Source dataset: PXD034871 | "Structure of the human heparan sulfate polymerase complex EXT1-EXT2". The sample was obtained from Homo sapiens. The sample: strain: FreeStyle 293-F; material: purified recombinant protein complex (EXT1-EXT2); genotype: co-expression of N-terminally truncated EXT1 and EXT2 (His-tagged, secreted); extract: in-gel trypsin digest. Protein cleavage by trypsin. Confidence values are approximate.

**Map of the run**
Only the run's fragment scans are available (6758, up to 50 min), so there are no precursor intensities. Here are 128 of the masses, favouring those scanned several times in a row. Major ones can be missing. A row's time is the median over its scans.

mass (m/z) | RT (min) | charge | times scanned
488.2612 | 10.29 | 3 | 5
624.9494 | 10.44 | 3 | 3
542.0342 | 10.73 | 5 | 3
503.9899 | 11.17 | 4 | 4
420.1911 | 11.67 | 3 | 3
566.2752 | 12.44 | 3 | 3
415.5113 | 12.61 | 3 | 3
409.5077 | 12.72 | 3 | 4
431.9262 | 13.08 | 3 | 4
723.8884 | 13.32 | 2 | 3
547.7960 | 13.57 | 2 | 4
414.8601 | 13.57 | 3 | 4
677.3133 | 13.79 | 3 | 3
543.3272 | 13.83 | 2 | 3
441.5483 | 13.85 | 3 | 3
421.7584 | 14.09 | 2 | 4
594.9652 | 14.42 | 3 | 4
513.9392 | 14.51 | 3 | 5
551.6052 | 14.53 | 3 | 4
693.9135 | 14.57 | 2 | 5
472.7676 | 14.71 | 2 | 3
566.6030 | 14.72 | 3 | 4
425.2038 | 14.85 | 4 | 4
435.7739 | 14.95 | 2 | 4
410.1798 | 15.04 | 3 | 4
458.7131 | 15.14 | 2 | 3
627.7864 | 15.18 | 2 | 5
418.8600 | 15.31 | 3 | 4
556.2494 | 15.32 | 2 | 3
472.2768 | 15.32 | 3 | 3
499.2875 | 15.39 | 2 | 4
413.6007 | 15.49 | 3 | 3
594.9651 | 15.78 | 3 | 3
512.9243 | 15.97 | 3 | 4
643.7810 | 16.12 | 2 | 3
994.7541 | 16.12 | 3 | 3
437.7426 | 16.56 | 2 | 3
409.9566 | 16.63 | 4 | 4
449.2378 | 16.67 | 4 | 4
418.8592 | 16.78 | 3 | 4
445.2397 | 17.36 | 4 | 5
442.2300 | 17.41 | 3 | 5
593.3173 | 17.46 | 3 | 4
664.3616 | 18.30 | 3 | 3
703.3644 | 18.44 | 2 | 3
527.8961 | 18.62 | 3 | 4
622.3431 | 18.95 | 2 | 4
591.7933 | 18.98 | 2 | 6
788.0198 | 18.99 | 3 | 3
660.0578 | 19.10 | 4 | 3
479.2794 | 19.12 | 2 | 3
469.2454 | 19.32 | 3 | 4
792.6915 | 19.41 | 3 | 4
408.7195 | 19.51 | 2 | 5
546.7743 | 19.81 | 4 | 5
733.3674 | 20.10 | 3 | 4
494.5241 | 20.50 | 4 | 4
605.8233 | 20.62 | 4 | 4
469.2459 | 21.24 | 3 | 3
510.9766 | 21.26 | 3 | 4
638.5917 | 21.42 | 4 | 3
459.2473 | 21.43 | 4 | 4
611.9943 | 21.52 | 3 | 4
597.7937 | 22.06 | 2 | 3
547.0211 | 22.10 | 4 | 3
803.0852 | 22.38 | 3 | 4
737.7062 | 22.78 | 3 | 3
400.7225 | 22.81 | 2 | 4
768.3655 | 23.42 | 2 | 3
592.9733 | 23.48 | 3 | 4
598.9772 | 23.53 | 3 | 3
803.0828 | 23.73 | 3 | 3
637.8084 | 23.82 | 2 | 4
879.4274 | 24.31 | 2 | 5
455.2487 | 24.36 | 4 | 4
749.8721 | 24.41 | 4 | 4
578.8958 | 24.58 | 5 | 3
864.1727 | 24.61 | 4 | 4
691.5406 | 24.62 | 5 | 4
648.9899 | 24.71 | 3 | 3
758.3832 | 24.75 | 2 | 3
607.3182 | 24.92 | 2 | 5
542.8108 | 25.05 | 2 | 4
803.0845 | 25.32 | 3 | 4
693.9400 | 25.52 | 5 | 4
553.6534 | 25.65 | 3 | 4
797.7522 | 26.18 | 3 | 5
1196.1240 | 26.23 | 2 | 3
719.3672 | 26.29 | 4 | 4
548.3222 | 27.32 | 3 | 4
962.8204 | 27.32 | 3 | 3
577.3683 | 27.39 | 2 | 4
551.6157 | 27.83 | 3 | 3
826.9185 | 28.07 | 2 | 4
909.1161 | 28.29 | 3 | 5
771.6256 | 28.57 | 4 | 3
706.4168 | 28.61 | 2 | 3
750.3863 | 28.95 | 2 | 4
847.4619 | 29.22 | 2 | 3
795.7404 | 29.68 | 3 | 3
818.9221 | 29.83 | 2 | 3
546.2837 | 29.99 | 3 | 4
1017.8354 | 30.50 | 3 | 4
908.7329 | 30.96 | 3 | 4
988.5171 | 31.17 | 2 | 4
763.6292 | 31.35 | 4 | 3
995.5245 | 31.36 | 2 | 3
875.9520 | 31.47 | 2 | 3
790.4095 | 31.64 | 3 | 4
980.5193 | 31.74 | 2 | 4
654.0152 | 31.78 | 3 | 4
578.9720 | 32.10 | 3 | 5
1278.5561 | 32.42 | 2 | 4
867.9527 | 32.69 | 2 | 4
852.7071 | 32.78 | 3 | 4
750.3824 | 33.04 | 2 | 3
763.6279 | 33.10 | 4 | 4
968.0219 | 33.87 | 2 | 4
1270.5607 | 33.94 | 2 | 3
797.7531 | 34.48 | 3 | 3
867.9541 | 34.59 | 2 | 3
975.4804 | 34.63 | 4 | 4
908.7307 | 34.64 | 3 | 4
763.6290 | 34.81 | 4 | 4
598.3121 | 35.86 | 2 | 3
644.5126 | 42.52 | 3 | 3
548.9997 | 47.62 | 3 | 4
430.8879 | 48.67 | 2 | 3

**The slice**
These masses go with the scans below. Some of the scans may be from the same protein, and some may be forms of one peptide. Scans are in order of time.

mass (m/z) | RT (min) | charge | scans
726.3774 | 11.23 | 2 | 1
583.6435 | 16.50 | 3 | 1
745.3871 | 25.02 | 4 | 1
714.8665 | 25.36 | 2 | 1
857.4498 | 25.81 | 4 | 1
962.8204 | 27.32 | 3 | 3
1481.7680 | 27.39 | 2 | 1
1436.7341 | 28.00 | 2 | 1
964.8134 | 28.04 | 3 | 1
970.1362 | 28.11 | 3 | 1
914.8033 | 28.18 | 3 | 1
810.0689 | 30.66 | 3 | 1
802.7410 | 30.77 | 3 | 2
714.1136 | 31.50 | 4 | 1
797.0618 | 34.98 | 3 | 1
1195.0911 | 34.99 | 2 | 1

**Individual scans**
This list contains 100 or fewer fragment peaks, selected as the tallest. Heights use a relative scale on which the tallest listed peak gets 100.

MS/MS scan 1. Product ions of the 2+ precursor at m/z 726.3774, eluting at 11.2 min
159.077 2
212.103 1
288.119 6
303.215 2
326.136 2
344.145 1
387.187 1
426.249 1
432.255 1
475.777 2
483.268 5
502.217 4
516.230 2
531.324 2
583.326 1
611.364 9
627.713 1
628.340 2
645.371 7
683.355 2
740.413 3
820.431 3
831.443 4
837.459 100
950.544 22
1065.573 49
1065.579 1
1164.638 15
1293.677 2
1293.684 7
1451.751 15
Ranked matches:
1. SAEVDLPEKGPGPR | 99%
Fragment annotation: 426.249 = y4; 483.268 = y5; 611.364 = y6; 740.413 = y7; 837.459 = y8; 950.544 = y9; 475.777 = y9++; 1065.573 = y10; 1164.638 = y11; 1293.677 = y12; 159.077 = b2; 288.119 = b3; 387.187 = b4; 502.217 = b5; 820.431 = y8-NH3; 1451.751 = prec; 212.103 = int. GPG; 326.136 = int. EVD-H2O; 344.145 = int. EVD

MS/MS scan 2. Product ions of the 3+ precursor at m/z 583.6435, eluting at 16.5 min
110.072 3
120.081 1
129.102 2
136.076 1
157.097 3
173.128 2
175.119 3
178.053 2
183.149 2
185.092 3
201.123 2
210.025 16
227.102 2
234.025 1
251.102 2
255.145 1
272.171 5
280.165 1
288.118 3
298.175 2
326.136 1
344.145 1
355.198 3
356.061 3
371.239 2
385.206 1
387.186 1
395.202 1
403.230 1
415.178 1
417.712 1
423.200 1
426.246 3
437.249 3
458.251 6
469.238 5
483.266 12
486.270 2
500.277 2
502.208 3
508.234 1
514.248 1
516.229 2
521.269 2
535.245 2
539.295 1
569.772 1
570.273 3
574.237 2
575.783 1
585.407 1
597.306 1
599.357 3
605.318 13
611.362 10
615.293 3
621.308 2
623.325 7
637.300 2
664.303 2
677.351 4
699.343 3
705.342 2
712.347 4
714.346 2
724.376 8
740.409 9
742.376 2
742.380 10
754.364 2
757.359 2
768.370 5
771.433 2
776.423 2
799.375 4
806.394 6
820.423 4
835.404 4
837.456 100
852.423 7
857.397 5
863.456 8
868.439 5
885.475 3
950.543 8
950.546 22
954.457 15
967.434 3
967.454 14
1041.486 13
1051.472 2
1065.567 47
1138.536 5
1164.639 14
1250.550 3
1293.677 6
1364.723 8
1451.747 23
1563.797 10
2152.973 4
Relative to scan 1, the neutral mass is about 297.17 Da heavier. The peaks in common include scan 1's y5, y6, y7, y8, y9, y10, y11 and y12. Moved by the same mass: scan 1's b5 to 799.375 (b8 here).
Ranked matches:
1. SPLSAEVDLPEKGPGPR | 99%
Fragment annotation: 175.119 = y1; 272.171 = y2; 426.246 = y4; 483.266 = y5; 611.362 = y6; 740.409 = y7; 837.456 = y8; 950.543 = y9; 1065.567 = y10; 1164.639 = y11; 1293.677 = y12; 1364.723 = y13; 1451.747 = y14; 185.092 = b2; 298.175 = b3; 385.206 = b4; 799.375 = b8; 255.145 = y2-NH3; 820.423 = y8-NH3; 280.165 = b3-H2O; 157.097 = a2; 173.128 = int. LS-CO; 201.123 = int. LS; 227.102 = int. PE; 288.118 = int. SAE; 326.136 = int. EVD-H2O; 344.145 = int. EVD; 355.198 = int. PEK; 387.186 = int. SAEV

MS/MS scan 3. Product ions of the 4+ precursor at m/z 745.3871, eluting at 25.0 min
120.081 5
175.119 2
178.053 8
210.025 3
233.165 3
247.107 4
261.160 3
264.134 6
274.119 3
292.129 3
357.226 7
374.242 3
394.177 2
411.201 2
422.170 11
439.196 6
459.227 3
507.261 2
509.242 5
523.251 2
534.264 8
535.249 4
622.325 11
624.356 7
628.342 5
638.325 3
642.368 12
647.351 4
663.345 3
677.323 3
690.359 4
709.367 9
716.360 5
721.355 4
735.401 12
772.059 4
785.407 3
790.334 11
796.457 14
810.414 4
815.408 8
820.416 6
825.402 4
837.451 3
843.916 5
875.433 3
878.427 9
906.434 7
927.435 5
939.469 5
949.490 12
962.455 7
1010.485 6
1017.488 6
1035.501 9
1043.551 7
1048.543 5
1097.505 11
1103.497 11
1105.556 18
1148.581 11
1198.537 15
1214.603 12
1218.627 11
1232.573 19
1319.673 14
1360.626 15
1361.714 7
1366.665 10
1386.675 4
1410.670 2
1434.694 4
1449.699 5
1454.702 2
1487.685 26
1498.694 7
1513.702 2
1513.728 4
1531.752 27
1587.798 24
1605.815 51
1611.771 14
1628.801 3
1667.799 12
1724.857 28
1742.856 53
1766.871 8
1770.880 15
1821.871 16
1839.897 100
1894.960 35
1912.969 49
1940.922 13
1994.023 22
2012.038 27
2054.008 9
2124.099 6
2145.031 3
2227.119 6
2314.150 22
Ranked matches: unidentified

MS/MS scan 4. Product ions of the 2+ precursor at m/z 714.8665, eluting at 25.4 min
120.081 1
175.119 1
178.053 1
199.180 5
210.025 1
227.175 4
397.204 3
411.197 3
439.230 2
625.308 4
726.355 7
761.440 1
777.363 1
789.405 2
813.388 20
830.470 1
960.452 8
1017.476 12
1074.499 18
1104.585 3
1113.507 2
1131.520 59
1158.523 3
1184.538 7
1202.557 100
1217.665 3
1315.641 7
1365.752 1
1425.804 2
Ranked matches:
1. LLAGGGFSTWTYR | 99%
Fragment annotation: 175.119 = y1; 439.230 = y3; 625.308 = y4; 726.355 = y5; 813.388 = y6; 960.452 = y7; 1017.476 = y8; 1074.499 = y9; 1131.520 = y10; 1202.557 = y11; 1315.641 = y12; 227.175 = b2; 1113.507 = y10-H2O; 1184.538 = y11-H2O; 199.180 = a2; 120.081 = Imm-F

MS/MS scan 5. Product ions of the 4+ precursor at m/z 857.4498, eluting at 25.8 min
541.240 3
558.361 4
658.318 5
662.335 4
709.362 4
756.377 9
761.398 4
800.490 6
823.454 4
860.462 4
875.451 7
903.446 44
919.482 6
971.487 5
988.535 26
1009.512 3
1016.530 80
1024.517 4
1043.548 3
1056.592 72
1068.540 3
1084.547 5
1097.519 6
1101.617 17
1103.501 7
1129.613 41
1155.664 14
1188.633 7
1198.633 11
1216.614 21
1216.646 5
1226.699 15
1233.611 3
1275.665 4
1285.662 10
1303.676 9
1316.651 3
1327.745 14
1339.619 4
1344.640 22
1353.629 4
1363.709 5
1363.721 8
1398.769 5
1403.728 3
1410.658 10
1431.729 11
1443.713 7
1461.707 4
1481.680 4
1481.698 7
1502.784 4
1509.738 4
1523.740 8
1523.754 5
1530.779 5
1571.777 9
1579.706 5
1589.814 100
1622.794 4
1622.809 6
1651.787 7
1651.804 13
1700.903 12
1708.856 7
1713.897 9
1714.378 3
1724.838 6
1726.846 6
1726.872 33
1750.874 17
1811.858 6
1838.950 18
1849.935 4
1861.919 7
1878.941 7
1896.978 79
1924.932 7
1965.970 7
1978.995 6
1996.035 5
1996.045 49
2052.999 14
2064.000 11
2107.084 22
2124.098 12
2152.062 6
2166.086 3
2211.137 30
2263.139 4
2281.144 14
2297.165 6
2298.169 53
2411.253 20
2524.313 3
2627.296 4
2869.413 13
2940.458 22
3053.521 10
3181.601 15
Ranked matches:
1. GPGPRQYFLLSSQVGLHPEYREDLEALQVK | 99%
Fragment annotation: 558.361 = y5; 800.490 = y7; 1363.721 = y11; 1589.814 = y13; 1726.872 = y14; 1896.978 = y16; 1996.045 = y17; 2124.098 = y18; 2211.137 = y19; 2298.169 = y20; 2411.253 = y21; 756.377 = b7; 903.446 = b8; 1016.530 = b9; 1129.613 = b10; 1216.646 = b11; 1303.676 = b12; 1431.729 = b13; 1700.903 = b16; 919.482 = b17++; 2627.296 = b23; 2869.413 = b25; 2940.458 = b26; 3053.521 = b27; 3181.601 = b28; 1708.856 = y14-H2O; 2107.084 = y18-NH3; 2281.144 = y20-NH3; 1198.633 = b11-H2O; 1285.662 = b12-H2O; 875.451 = a8; 988.535 = a9; 1101.617 = a10; 1713.897 = prec++

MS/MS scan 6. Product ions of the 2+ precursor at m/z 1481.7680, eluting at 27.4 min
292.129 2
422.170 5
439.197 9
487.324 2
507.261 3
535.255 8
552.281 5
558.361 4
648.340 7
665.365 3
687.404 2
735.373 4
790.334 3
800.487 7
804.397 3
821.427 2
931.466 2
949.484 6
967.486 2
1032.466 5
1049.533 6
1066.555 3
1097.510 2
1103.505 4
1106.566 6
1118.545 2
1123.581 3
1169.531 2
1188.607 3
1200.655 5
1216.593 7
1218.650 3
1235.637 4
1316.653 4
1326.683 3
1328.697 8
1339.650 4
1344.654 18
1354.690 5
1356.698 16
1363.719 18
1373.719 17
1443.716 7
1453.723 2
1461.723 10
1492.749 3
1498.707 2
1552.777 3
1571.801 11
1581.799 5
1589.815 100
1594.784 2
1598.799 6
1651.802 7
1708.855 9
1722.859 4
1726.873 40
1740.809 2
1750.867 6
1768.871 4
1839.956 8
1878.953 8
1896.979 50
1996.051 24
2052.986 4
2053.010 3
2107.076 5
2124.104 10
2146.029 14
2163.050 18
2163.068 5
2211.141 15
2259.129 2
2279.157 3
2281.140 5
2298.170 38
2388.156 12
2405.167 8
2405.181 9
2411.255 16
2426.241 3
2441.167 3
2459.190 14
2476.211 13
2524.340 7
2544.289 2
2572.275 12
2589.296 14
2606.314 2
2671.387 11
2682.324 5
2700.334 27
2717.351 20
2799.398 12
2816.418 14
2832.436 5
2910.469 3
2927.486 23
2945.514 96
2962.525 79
Relative to scan 5, the neutral mass is about 464.25 Da lighter. Recurring here: that scan's y13, y14, y16, y17, y18, y19, y20 and y21. Shifted by that mass: that scan's b7 to 292.129 (b2 here), b8 to 439.197 (b3 here), b9 to 552.281 (b4 here), b10 to 665.365 (b5 here), b13 to 967.486 (b8 here).
Ranked matches:
1. QYFLLSSQVGLHPEYREDLEALQVK | 99%
Fragment annotation: 487.324 = y4; 558.361 = y5; 687.404 = y6; 800.487 = y7; 1200.655 = y10; 1363.719 = y11; 1492.749 = y12; 1589.815 = y13; 1726.873 = y14; 1839.956 = y15; 1896.979 = y16; 1996.051 = y17; 2124.104 = y18; 2211.141 = y19; 2298.170 = y20; 2411.255 = y21; 2524.340 = y22; 2671.387 = y23; 292.129 = b2; 439.197 = b3; 552.281 = b4; 665.365 = b5; 967.486 = b8; 1066.555 = b9; 1123.581 = b10; 1373.719 = b12; 2163.050 = b18; 2405.181 = b20; 2476.211 = b21; 2589.296 = b22; 2717.351 = b23; 2816.418 = b24; 1571.801 = y13-H2O; 1708.855 = y14-H2O; 1878.953 = y16-H2O; 2107.076 = y18-NH3; 2281.140 = y20-NH3; 422.170 = b3-NH3; 535.255 = b4-NH3; 648.340 = b5-NH3; 735.373 = b6-NH3; 949.484 = b8-H2O; 1049.533 = b9-NH3; 1218.650 = b11-H2O; 1356.698 = b12-NH3; 1581.799 = b14-H2O; 2146.029 = b18-NH3; 2388.156 = b20-NH3; 2459.190 = b21-NH3; 2572.275 = b22-NH3; 2700.334 = b23-NH3; 2799.398 = b24-NH3; 2962.525 = prec; 790.334 = int. PEYRED

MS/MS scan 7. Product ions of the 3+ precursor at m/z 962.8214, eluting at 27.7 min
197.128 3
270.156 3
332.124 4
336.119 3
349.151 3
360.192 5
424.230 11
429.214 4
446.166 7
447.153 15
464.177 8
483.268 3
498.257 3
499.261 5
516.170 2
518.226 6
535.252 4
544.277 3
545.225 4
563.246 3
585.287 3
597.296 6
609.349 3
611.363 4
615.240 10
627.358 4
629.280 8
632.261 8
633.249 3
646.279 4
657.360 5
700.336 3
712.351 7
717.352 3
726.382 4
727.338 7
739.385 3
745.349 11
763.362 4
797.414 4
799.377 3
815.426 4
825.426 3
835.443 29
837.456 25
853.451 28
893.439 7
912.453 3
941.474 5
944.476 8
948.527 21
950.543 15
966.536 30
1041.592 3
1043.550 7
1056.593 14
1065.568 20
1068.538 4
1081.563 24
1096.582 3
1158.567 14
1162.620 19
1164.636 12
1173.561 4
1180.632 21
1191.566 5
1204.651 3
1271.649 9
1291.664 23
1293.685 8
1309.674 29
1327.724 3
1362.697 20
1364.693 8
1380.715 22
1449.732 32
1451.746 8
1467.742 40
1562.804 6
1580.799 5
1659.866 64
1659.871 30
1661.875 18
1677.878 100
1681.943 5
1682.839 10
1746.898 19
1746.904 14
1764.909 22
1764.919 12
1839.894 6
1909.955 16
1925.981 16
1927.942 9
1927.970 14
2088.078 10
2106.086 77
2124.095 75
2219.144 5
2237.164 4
Ranked matches: not identified

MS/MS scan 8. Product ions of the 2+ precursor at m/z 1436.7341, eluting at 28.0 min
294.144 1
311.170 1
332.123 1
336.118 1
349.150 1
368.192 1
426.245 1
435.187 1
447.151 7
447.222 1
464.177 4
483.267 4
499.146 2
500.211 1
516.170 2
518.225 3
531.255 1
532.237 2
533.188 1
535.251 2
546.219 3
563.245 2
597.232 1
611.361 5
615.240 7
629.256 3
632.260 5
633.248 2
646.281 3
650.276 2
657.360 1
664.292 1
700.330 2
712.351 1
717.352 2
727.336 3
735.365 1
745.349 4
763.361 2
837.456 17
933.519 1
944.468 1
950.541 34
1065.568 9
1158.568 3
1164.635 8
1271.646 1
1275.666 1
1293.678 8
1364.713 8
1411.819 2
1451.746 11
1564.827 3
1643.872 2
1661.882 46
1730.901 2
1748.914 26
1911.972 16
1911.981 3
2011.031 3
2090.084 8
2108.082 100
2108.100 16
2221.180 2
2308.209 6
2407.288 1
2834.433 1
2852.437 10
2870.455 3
Ranked matches:
1. QGYDVSIPVYSPLSAEVDLPEKGPGPR with an M+2 precursor | 99%
Fragment annotation: 426.245 = y4; 483.267 = y5; 611.361 = y6; 837.456 = y8; 950.541 = y9; 1065.568 = y10; 1164.635 = y11; 1293.678 = y12; 1364.713 = y13; 1451.746 = y14; 1564.827 = y15; 1661.882 = y16; 1748.914 = y17; 1911.981 = y18; 2011.031 = y19; 2108.100 = y20; 2221.180 = y21; 2308.209 = y22; 2407.288 = y23; 349.150 = b3; 464.177 = b4; 563.245 = b5; 650.276 = b6; 763.361 = b7; 1271.646 = b24++; 933.519 = y9-NH3; 1275.666 = y12-H2O; 1643.872 = y16-H2O; 1730.901 = y17-H2O; 2090.084 = y20-H2O; 332.123 = b3-NH3; 447.151 = b4-NH3; 546.219 = b5-NH3; 632.260 = b6-H2O; 633.248 = b6-NH3; 745.349 = b7-H2O; 535.251 = a5; 735.365 = a7; 2870.455 = prec; 336.118 = int. GYD; 435.187 = int. GYDV; 447.222 = int. PVYS; 657.360 = int. PVYSPL

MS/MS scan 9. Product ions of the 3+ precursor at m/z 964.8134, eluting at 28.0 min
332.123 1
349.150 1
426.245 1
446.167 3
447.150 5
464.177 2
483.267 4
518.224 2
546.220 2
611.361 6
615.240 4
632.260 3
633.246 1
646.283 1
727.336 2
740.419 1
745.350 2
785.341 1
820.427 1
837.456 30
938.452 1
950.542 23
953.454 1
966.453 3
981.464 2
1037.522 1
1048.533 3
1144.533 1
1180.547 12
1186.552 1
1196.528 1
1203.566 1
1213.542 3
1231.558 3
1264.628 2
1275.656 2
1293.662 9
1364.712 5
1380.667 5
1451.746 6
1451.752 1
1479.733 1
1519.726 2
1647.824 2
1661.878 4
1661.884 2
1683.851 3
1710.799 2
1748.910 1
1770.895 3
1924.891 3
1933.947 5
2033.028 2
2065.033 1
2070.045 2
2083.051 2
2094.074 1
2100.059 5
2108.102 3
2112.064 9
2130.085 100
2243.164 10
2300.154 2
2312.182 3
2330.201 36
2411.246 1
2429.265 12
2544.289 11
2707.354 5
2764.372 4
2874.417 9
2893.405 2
Ranked matches: unassigned

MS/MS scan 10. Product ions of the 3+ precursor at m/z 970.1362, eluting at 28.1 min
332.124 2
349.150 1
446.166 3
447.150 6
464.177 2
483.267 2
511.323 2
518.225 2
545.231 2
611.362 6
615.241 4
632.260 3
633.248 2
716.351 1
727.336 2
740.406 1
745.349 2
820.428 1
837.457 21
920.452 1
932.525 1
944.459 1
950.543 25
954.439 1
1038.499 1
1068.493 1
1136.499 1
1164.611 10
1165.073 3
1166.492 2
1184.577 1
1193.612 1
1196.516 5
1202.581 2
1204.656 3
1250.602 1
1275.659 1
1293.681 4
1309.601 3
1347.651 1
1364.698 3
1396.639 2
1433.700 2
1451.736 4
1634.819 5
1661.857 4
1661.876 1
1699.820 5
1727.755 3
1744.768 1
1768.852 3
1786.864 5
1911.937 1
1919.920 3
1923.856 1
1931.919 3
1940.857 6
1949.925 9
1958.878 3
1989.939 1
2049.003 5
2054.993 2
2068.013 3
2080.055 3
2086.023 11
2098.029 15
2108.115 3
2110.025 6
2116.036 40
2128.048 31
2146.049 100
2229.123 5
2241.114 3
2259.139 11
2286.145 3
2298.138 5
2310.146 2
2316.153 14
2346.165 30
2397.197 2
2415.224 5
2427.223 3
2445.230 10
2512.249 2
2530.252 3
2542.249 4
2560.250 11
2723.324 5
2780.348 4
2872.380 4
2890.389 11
Ranked matches: unassigned

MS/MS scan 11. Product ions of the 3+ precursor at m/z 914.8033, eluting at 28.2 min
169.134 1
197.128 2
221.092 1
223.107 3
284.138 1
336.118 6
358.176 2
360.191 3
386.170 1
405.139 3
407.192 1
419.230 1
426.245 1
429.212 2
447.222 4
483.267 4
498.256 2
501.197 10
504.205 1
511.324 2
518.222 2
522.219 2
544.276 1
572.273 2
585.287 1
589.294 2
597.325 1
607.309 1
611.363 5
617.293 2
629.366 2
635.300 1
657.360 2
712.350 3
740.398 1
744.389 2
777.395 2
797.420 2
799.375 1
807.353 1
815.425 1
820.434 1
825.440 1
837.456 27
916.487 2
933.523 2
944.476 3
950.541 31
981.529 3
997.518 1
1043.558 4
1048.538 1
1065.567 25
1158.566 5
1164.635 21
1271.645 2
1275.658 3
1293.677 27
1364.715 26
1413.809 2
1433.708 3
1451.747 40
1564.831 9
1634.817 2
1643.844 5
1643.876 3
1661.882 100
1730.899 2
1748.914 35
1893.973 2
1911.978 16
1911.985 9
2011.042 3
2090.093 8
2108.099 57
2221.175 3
Compared with scan 2, the neutral mass is about 993.48 Da heavier. Recurring here: that scan's y7, y8, y9, y10, y11, y12, y13 and y14.
Ranked matches:
1. GYDVSIPVYSPLSAEVDLPEKGPGPR | 99%
Fragment annotation: 426.245 = y4; 483.267 = y5; 611.363 = y6; 740.398 = y7; 837.456 = y8; 419.230 = y8++; 950.541 = y9; 1065.567 = y10; 1164.635 = y11; 1293.677 = y12; 1364.715 = y13; 1451.747 = y14; 1564.831 = y15; 1661.882 = y16; 1748.914 = y17; 1911.978 = y18; 2011.042 = y19; 2108.099 = y20; 2221.175 = y21; 221.092 = b2; 336.118 = b3; 522.219 = b5; 635.300 = b6; 820.434 = y8-NH3; 1048.538 = y10-NH3; 1275.658 = y12-H2O; 1643.876 = y16-H2O; 1730.899 = y17-H2O; 1893.973 = y18-H2O; 997.518 = y19-NH3++; 2090.093 = y20-H2O; 504.205 = b5-H2O; 617.293 = b6-H2O; 607.309 = a6; 169.134 = int. PV-CO; 197.128 = int. PV; 360.191 = int. PVY; 447.222 = int. PVYS; 498.256 = int. PLSAE; 544.276 = int. PVYSP; 597.325 = int. PLSAEV; 657.360 = int. PVYSPL

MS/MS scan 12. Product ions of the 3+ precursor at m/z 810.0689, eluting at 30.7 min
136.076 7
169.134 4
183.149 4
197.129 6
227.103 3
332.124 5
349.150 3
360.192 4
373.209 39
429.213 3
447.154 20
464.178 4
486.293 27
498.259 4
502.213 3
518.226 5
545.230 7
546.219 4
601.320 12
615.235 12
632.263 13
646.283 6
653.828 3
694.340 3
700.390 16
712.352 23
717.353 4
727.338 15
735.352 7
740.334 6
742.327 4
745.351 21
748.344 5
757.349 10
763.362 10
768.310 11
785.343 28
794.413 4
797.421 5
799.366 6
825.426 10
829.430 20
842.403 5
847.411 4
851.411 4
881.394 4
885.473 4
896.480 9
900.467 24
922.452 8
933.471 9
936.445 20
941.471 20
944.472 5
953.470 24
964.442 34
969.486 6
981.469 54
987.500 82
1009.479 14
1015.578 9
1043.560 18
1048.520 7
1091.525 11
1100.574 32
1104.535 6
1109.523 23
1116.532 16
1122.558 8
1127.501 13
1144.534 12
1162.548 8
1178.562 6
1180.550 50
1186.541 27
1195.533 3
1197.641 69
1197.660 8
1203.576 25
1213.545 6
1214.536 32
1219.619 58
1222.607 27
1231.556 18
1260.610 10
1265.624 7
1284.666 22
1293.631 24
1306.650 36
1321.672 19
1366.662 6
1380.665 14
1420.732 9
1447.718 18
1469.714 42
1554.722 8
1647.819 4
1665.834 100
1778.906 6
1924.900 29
Ranked matches: unknown

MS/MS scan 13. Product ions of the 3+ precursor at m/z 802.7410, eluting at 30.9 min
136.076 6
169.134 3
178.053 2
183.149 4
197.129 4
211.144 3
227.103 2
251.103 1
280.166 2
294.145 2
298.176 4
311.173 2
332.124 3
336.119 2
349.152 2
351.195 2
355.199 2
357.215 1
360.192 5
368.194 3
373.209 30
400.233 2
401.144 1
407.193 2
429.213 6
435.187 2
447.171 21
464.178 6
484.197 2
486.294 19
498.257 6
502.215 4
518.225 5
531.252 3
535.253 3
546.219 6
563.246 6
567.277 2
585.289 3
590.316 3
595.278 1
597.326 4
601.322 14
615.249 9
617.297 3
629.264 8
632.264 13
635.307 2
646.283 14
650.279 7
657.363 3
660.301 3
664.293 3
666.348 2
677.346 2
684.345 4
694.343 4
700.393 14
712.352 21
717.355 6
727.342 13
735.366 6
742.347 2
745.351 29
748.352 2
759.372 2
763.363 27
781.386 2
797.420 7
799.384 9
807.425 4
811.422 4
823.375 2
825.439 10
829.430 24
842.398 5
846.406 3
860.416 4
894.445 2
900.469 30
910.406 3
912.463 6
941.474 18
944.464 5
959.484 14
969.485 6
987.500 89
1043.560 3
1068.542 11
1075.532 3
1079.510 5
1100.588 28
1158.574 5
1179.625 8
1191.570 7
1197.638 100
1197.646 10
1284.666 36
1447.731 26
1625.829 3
Ranked matches:
1. QGYDVSIPVYSPLSAEVDLPEK | 99%
Fragment annotation: 373.209 = y3; 486.294 = y4; 601.322 = y5; 700.393 = y6; 829.430 = y7; 900.469 = y8; 987.500 = y9; 1100.588 = y10; 1197.638 = y11; 1284.666 = y12; 1447.731 = y13; 349.152 = b3; 464.178 = b4; 563.246 = b5; 650.279 = b6; 763.363 = b7; 860.416 = b8; 959.484 = b9; 355.199 = y3-H2O; 811.422 = y7-H2O; 969.485 = y9-H2O; 1179.625 = y11-H2O; 590.316 = y11-H2O++; 332.124 = b3-NH3; 546.219 = b5-NH3; 632.264 = b6-H2O; 745.351 = b7-H2O; 842.398 = b8-H2O; 941.474 = b9-H2O; 1191.570 = b11-H2O; 535.253 = a5; 735.366 = a7; 169.134 = int. PV-CO; 183.149 = int. IP-CO; 197.129 = int. PV; 211.144 = int. IP; 227.103 = int. PE; 251.103 = int. YS; 280.166 = int. SIP-H2O; 298.176 = int. SIP; 336.119 = int. GYD; 360.192 = int. PVY; 435.187 = int. GYDV; 498.257 = int. PLSAE; 597.326 = int. PLSAEV; 657.363 = int. PVYSPL; 136.076 = Imm-Y

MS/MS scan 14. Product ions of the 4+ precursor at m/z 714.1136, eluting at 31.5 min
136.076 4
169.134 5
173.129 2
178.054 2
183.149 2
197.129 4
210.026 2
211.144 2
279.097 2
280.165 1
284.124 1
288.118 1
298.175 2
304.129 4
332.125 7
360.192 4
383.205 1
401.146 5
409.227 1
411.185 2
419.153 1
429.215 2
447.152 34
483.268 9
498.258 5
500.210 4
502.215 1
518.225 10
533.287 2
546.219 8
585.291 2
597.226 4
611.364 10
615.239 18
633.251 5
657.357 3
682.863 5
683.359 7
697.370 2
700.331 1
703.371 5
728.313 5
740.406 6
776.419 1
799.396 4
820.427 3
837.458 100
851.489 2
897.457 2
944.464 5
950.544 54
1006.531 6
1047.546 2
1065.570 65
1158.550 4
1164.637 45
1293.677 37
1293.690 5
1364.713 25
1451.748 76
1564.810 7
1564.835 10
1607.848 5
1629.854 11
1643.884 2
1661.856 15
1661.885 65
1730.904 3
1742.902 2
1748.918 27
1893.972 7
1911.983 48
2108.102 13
Against scan 11, this peptide measures about 111.04 Da heavier. The peaks in common include scan 11's y12, y13, y14, y15, y16, y17, y18 and y20. Moved by the same mass: scan 11's b2 to 332.125 (b3 here), b3 to 447.152 (b4 here), b5 to 633.251 (b6 here).
Ranked matches:
1. [-17.0265]-QGYDVSIPVYSPLSAEVDLPEKGPGPR | 99%
Fragment annotation: 483.268 = y5; 611.364 = y6; 740.406 = y7; 837.458 = y8; 950.544 = y9; 1065.570 = y10; 533.287 = y10++; 1164.637 = y11; 1293.677 = y12; 1364.713 = y13; 682.863 = y13++; 1451.748 = y14; 1564.835 = y15; 1661.885 = y16; 1748.918 = y17; 1911.983 = y18; 2108.102 = y20; 703.371 = y20+++; 332.125 = b3; 447.152 = b4; 546.219 = b5; 633.251 = b6; 820.427 = y8-NH3; 1643.884 = y16-H2O; 1730.904 = y17-H2O; 1893.972 = y18-H2O; 615.239 = b6-H2O; 304.129 = a3; 419.153 = a4; 518.225 = a5; 169.134 = int. PV-CO; 183.149 = int. IP-CO; 197.129 = int. PV; 211.144 = int. IP; 279.097 = int. YD; 280.165 = int. SIP-H2O; 288.118 = int. SAE; 298.175 = int. SIP; 360.192 = int. PVY; 498.258 = int. PLSAE; 657.357 = int. PVYSPL; 136.076 = Imm-Y; 683.359 = y13++ iso1

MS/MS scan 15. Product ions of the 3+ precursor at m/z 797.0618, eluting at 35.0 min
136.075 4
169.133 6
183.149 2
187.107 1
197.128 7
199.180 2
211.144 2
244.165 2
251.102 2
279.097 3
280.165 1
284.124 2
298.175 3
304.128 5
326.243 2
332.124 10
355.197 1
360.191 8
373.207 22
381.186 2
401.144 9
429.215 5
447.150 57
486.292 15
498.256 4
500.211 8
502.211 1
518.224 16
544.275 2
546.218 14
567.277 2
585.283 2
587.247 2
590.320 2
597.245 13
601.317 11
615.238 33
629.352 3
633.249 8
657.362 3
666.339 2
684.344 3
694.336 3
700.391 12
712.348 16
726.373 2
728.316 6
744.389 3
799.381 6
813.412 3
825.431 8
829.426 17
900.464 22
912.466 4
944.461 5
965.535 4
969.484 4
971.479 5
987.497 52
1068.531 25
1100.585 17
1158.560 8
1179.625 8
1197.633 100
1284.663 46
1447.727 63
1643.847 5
Compared with scan 13, the neutral mass is about 17.04 Da lighter. Shared peaks include that scan's y6, y7, y8, y9, y10, y11, y12 and y13. Shifted by that mass: scan 13's b4 to 447.150, b5 to 546.218, b6 to 633.249.
Ranked matches:
1. [-17.0265]-QGYDVSIPVYSPLSAEVDLPEK | 99%
Fragment annotation: 373.207 = y3; 187.107 = y3++; 486.292 = y4; 601.317 = y5; 700.391 = y6; 829.426 = y7; 900.464 = y8; 987.497 = y9; 1100.585 = y10; 1197.633 = y11; 1284.663 = y12; 1447.727 = y13; 1643.847 = y15; 332.124 = b3; 447.150 = b4; 546.218 = b5; 633.249 = b6; 355.197 = y3-H2O; 969.484 = y9-H2O; 1179.625 = y11-H2O; 590.320 = y11-H2O++; 615.238 = b6-H2O; 728.316 = b7-H2O; 304.128 = a3; 518.224 = a5; 169.133 = int. PV-CO; 183.149 = int. IP-CO; 197.128 = int. PV; 211.144 = int. IP; 251.102 = int. YS; 279.097 = int. YD; 280.165 = int. SIP-H2O; 298.175 = int. SIP; 360.191 = int. PVY; 498.256 = int. PLSAE; 544.275 = int. PVYSP; 657.362 = int. PVYSPL; 136.075 = Imm-Y

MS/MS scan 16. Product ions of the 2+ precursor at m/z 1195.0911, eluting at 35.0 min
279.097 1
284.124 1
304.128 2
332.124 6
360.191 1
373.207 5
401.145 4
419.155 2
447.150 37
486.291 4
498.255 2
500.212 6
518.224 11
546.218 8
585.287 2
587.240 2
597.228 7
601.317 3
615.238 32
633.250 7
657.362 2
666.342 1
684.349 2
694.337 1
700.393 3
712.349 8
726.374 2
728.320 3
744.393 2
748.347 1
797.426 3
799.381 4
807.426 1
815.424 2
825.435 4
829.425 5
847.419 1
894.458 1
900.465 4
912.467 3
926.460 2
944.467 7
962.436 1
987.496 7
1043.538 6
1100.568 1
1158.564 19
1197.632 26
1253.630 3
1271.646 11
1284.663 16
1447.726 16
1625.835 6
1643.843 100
Same neutral mass as scan 15, in a different charge state and at about the same time. Recurring here: that scan's y5, y7, y8, y9, y11, y12, y13 and y15.
Ranked matches:
1. [-17.0265]-QGYDVSIPVYSPLSAEVDLPEK | 99%
Fragment annotation: 373.207 = y3; 486.291 = y4; 601.317 = y5; 829.425 = y7; 900.465 = y8; 987.496 = y9; 1197.632 = y11; 1284.663 = y12; 1447.726 = y13; 1643.843 = y15; 332.124 = b3; 447.150 = b4; 546.218 = b5; 633.250 = b6; 1625.835 = y15-H2O; 615.238 = b6-H2O; 728.320 = b7-H2O; 304.128 = a3; 419.155 = a4; 518.224 = a5; 279.097 = int. YD; 360.191 = int. PVY; 498.255 = int. PLSAE; 657.362 = int. PVYSPL

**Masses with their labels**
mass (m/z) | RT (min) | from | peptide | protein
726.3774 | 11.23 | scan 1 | SAEVDLPEKGPGPR | EXT2
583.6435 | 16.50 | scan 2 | SPLSAEVDLPEKGPGPR | EXT2
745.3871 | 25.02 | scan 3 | unknown | -
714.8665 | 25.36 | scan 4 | LLAGGGFSTWTYR | EXT2
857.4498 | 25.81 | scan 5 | GPGPRQYFLLSSQVGLHPEYREDLEALQVK | EXT2
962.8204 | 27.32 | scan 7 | unknown | -
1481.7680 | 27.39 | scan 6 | QYFLLSSQVGLHPEYREDLEALQVK | EXT2
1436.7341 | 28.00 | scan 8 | QGYDVSIPVYSPLSAEVDLPEKGPGPR with an M+2 precursor | EXT2
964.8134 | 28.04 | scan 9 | unknown | -
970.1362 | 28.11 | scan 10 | unknown | -
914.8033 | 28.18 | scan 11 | GYDVSIPVYSPLSAEVDLPEKGPGPR | EXT2
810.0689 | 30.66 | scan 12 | unknown | -
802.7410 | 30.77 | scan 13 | QGYDVSIPVYSPLSAEVDLPEK | EXT2
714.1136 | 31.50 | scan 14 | [-17.0265]-QGYDVSIPVYSPLSAEVDLPEKGPGPR | EXT2
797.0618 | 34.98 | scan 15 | [-17.0265]-QGYDVSIPVYSPLSAEVDLPEK | EXT2
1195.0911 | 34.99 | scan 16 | [-17.0265]-QGYDVSIPVYSPLSAEVDLPEK | EXT2

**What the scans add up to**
- Scans 1, 2, 4, 5, 6, 8, 11, 13, 14, 15 and 16: 8 peptides of Exostosin-2 (EXT2, Q93063). These scans cover residues 211-275 of its 718 residues.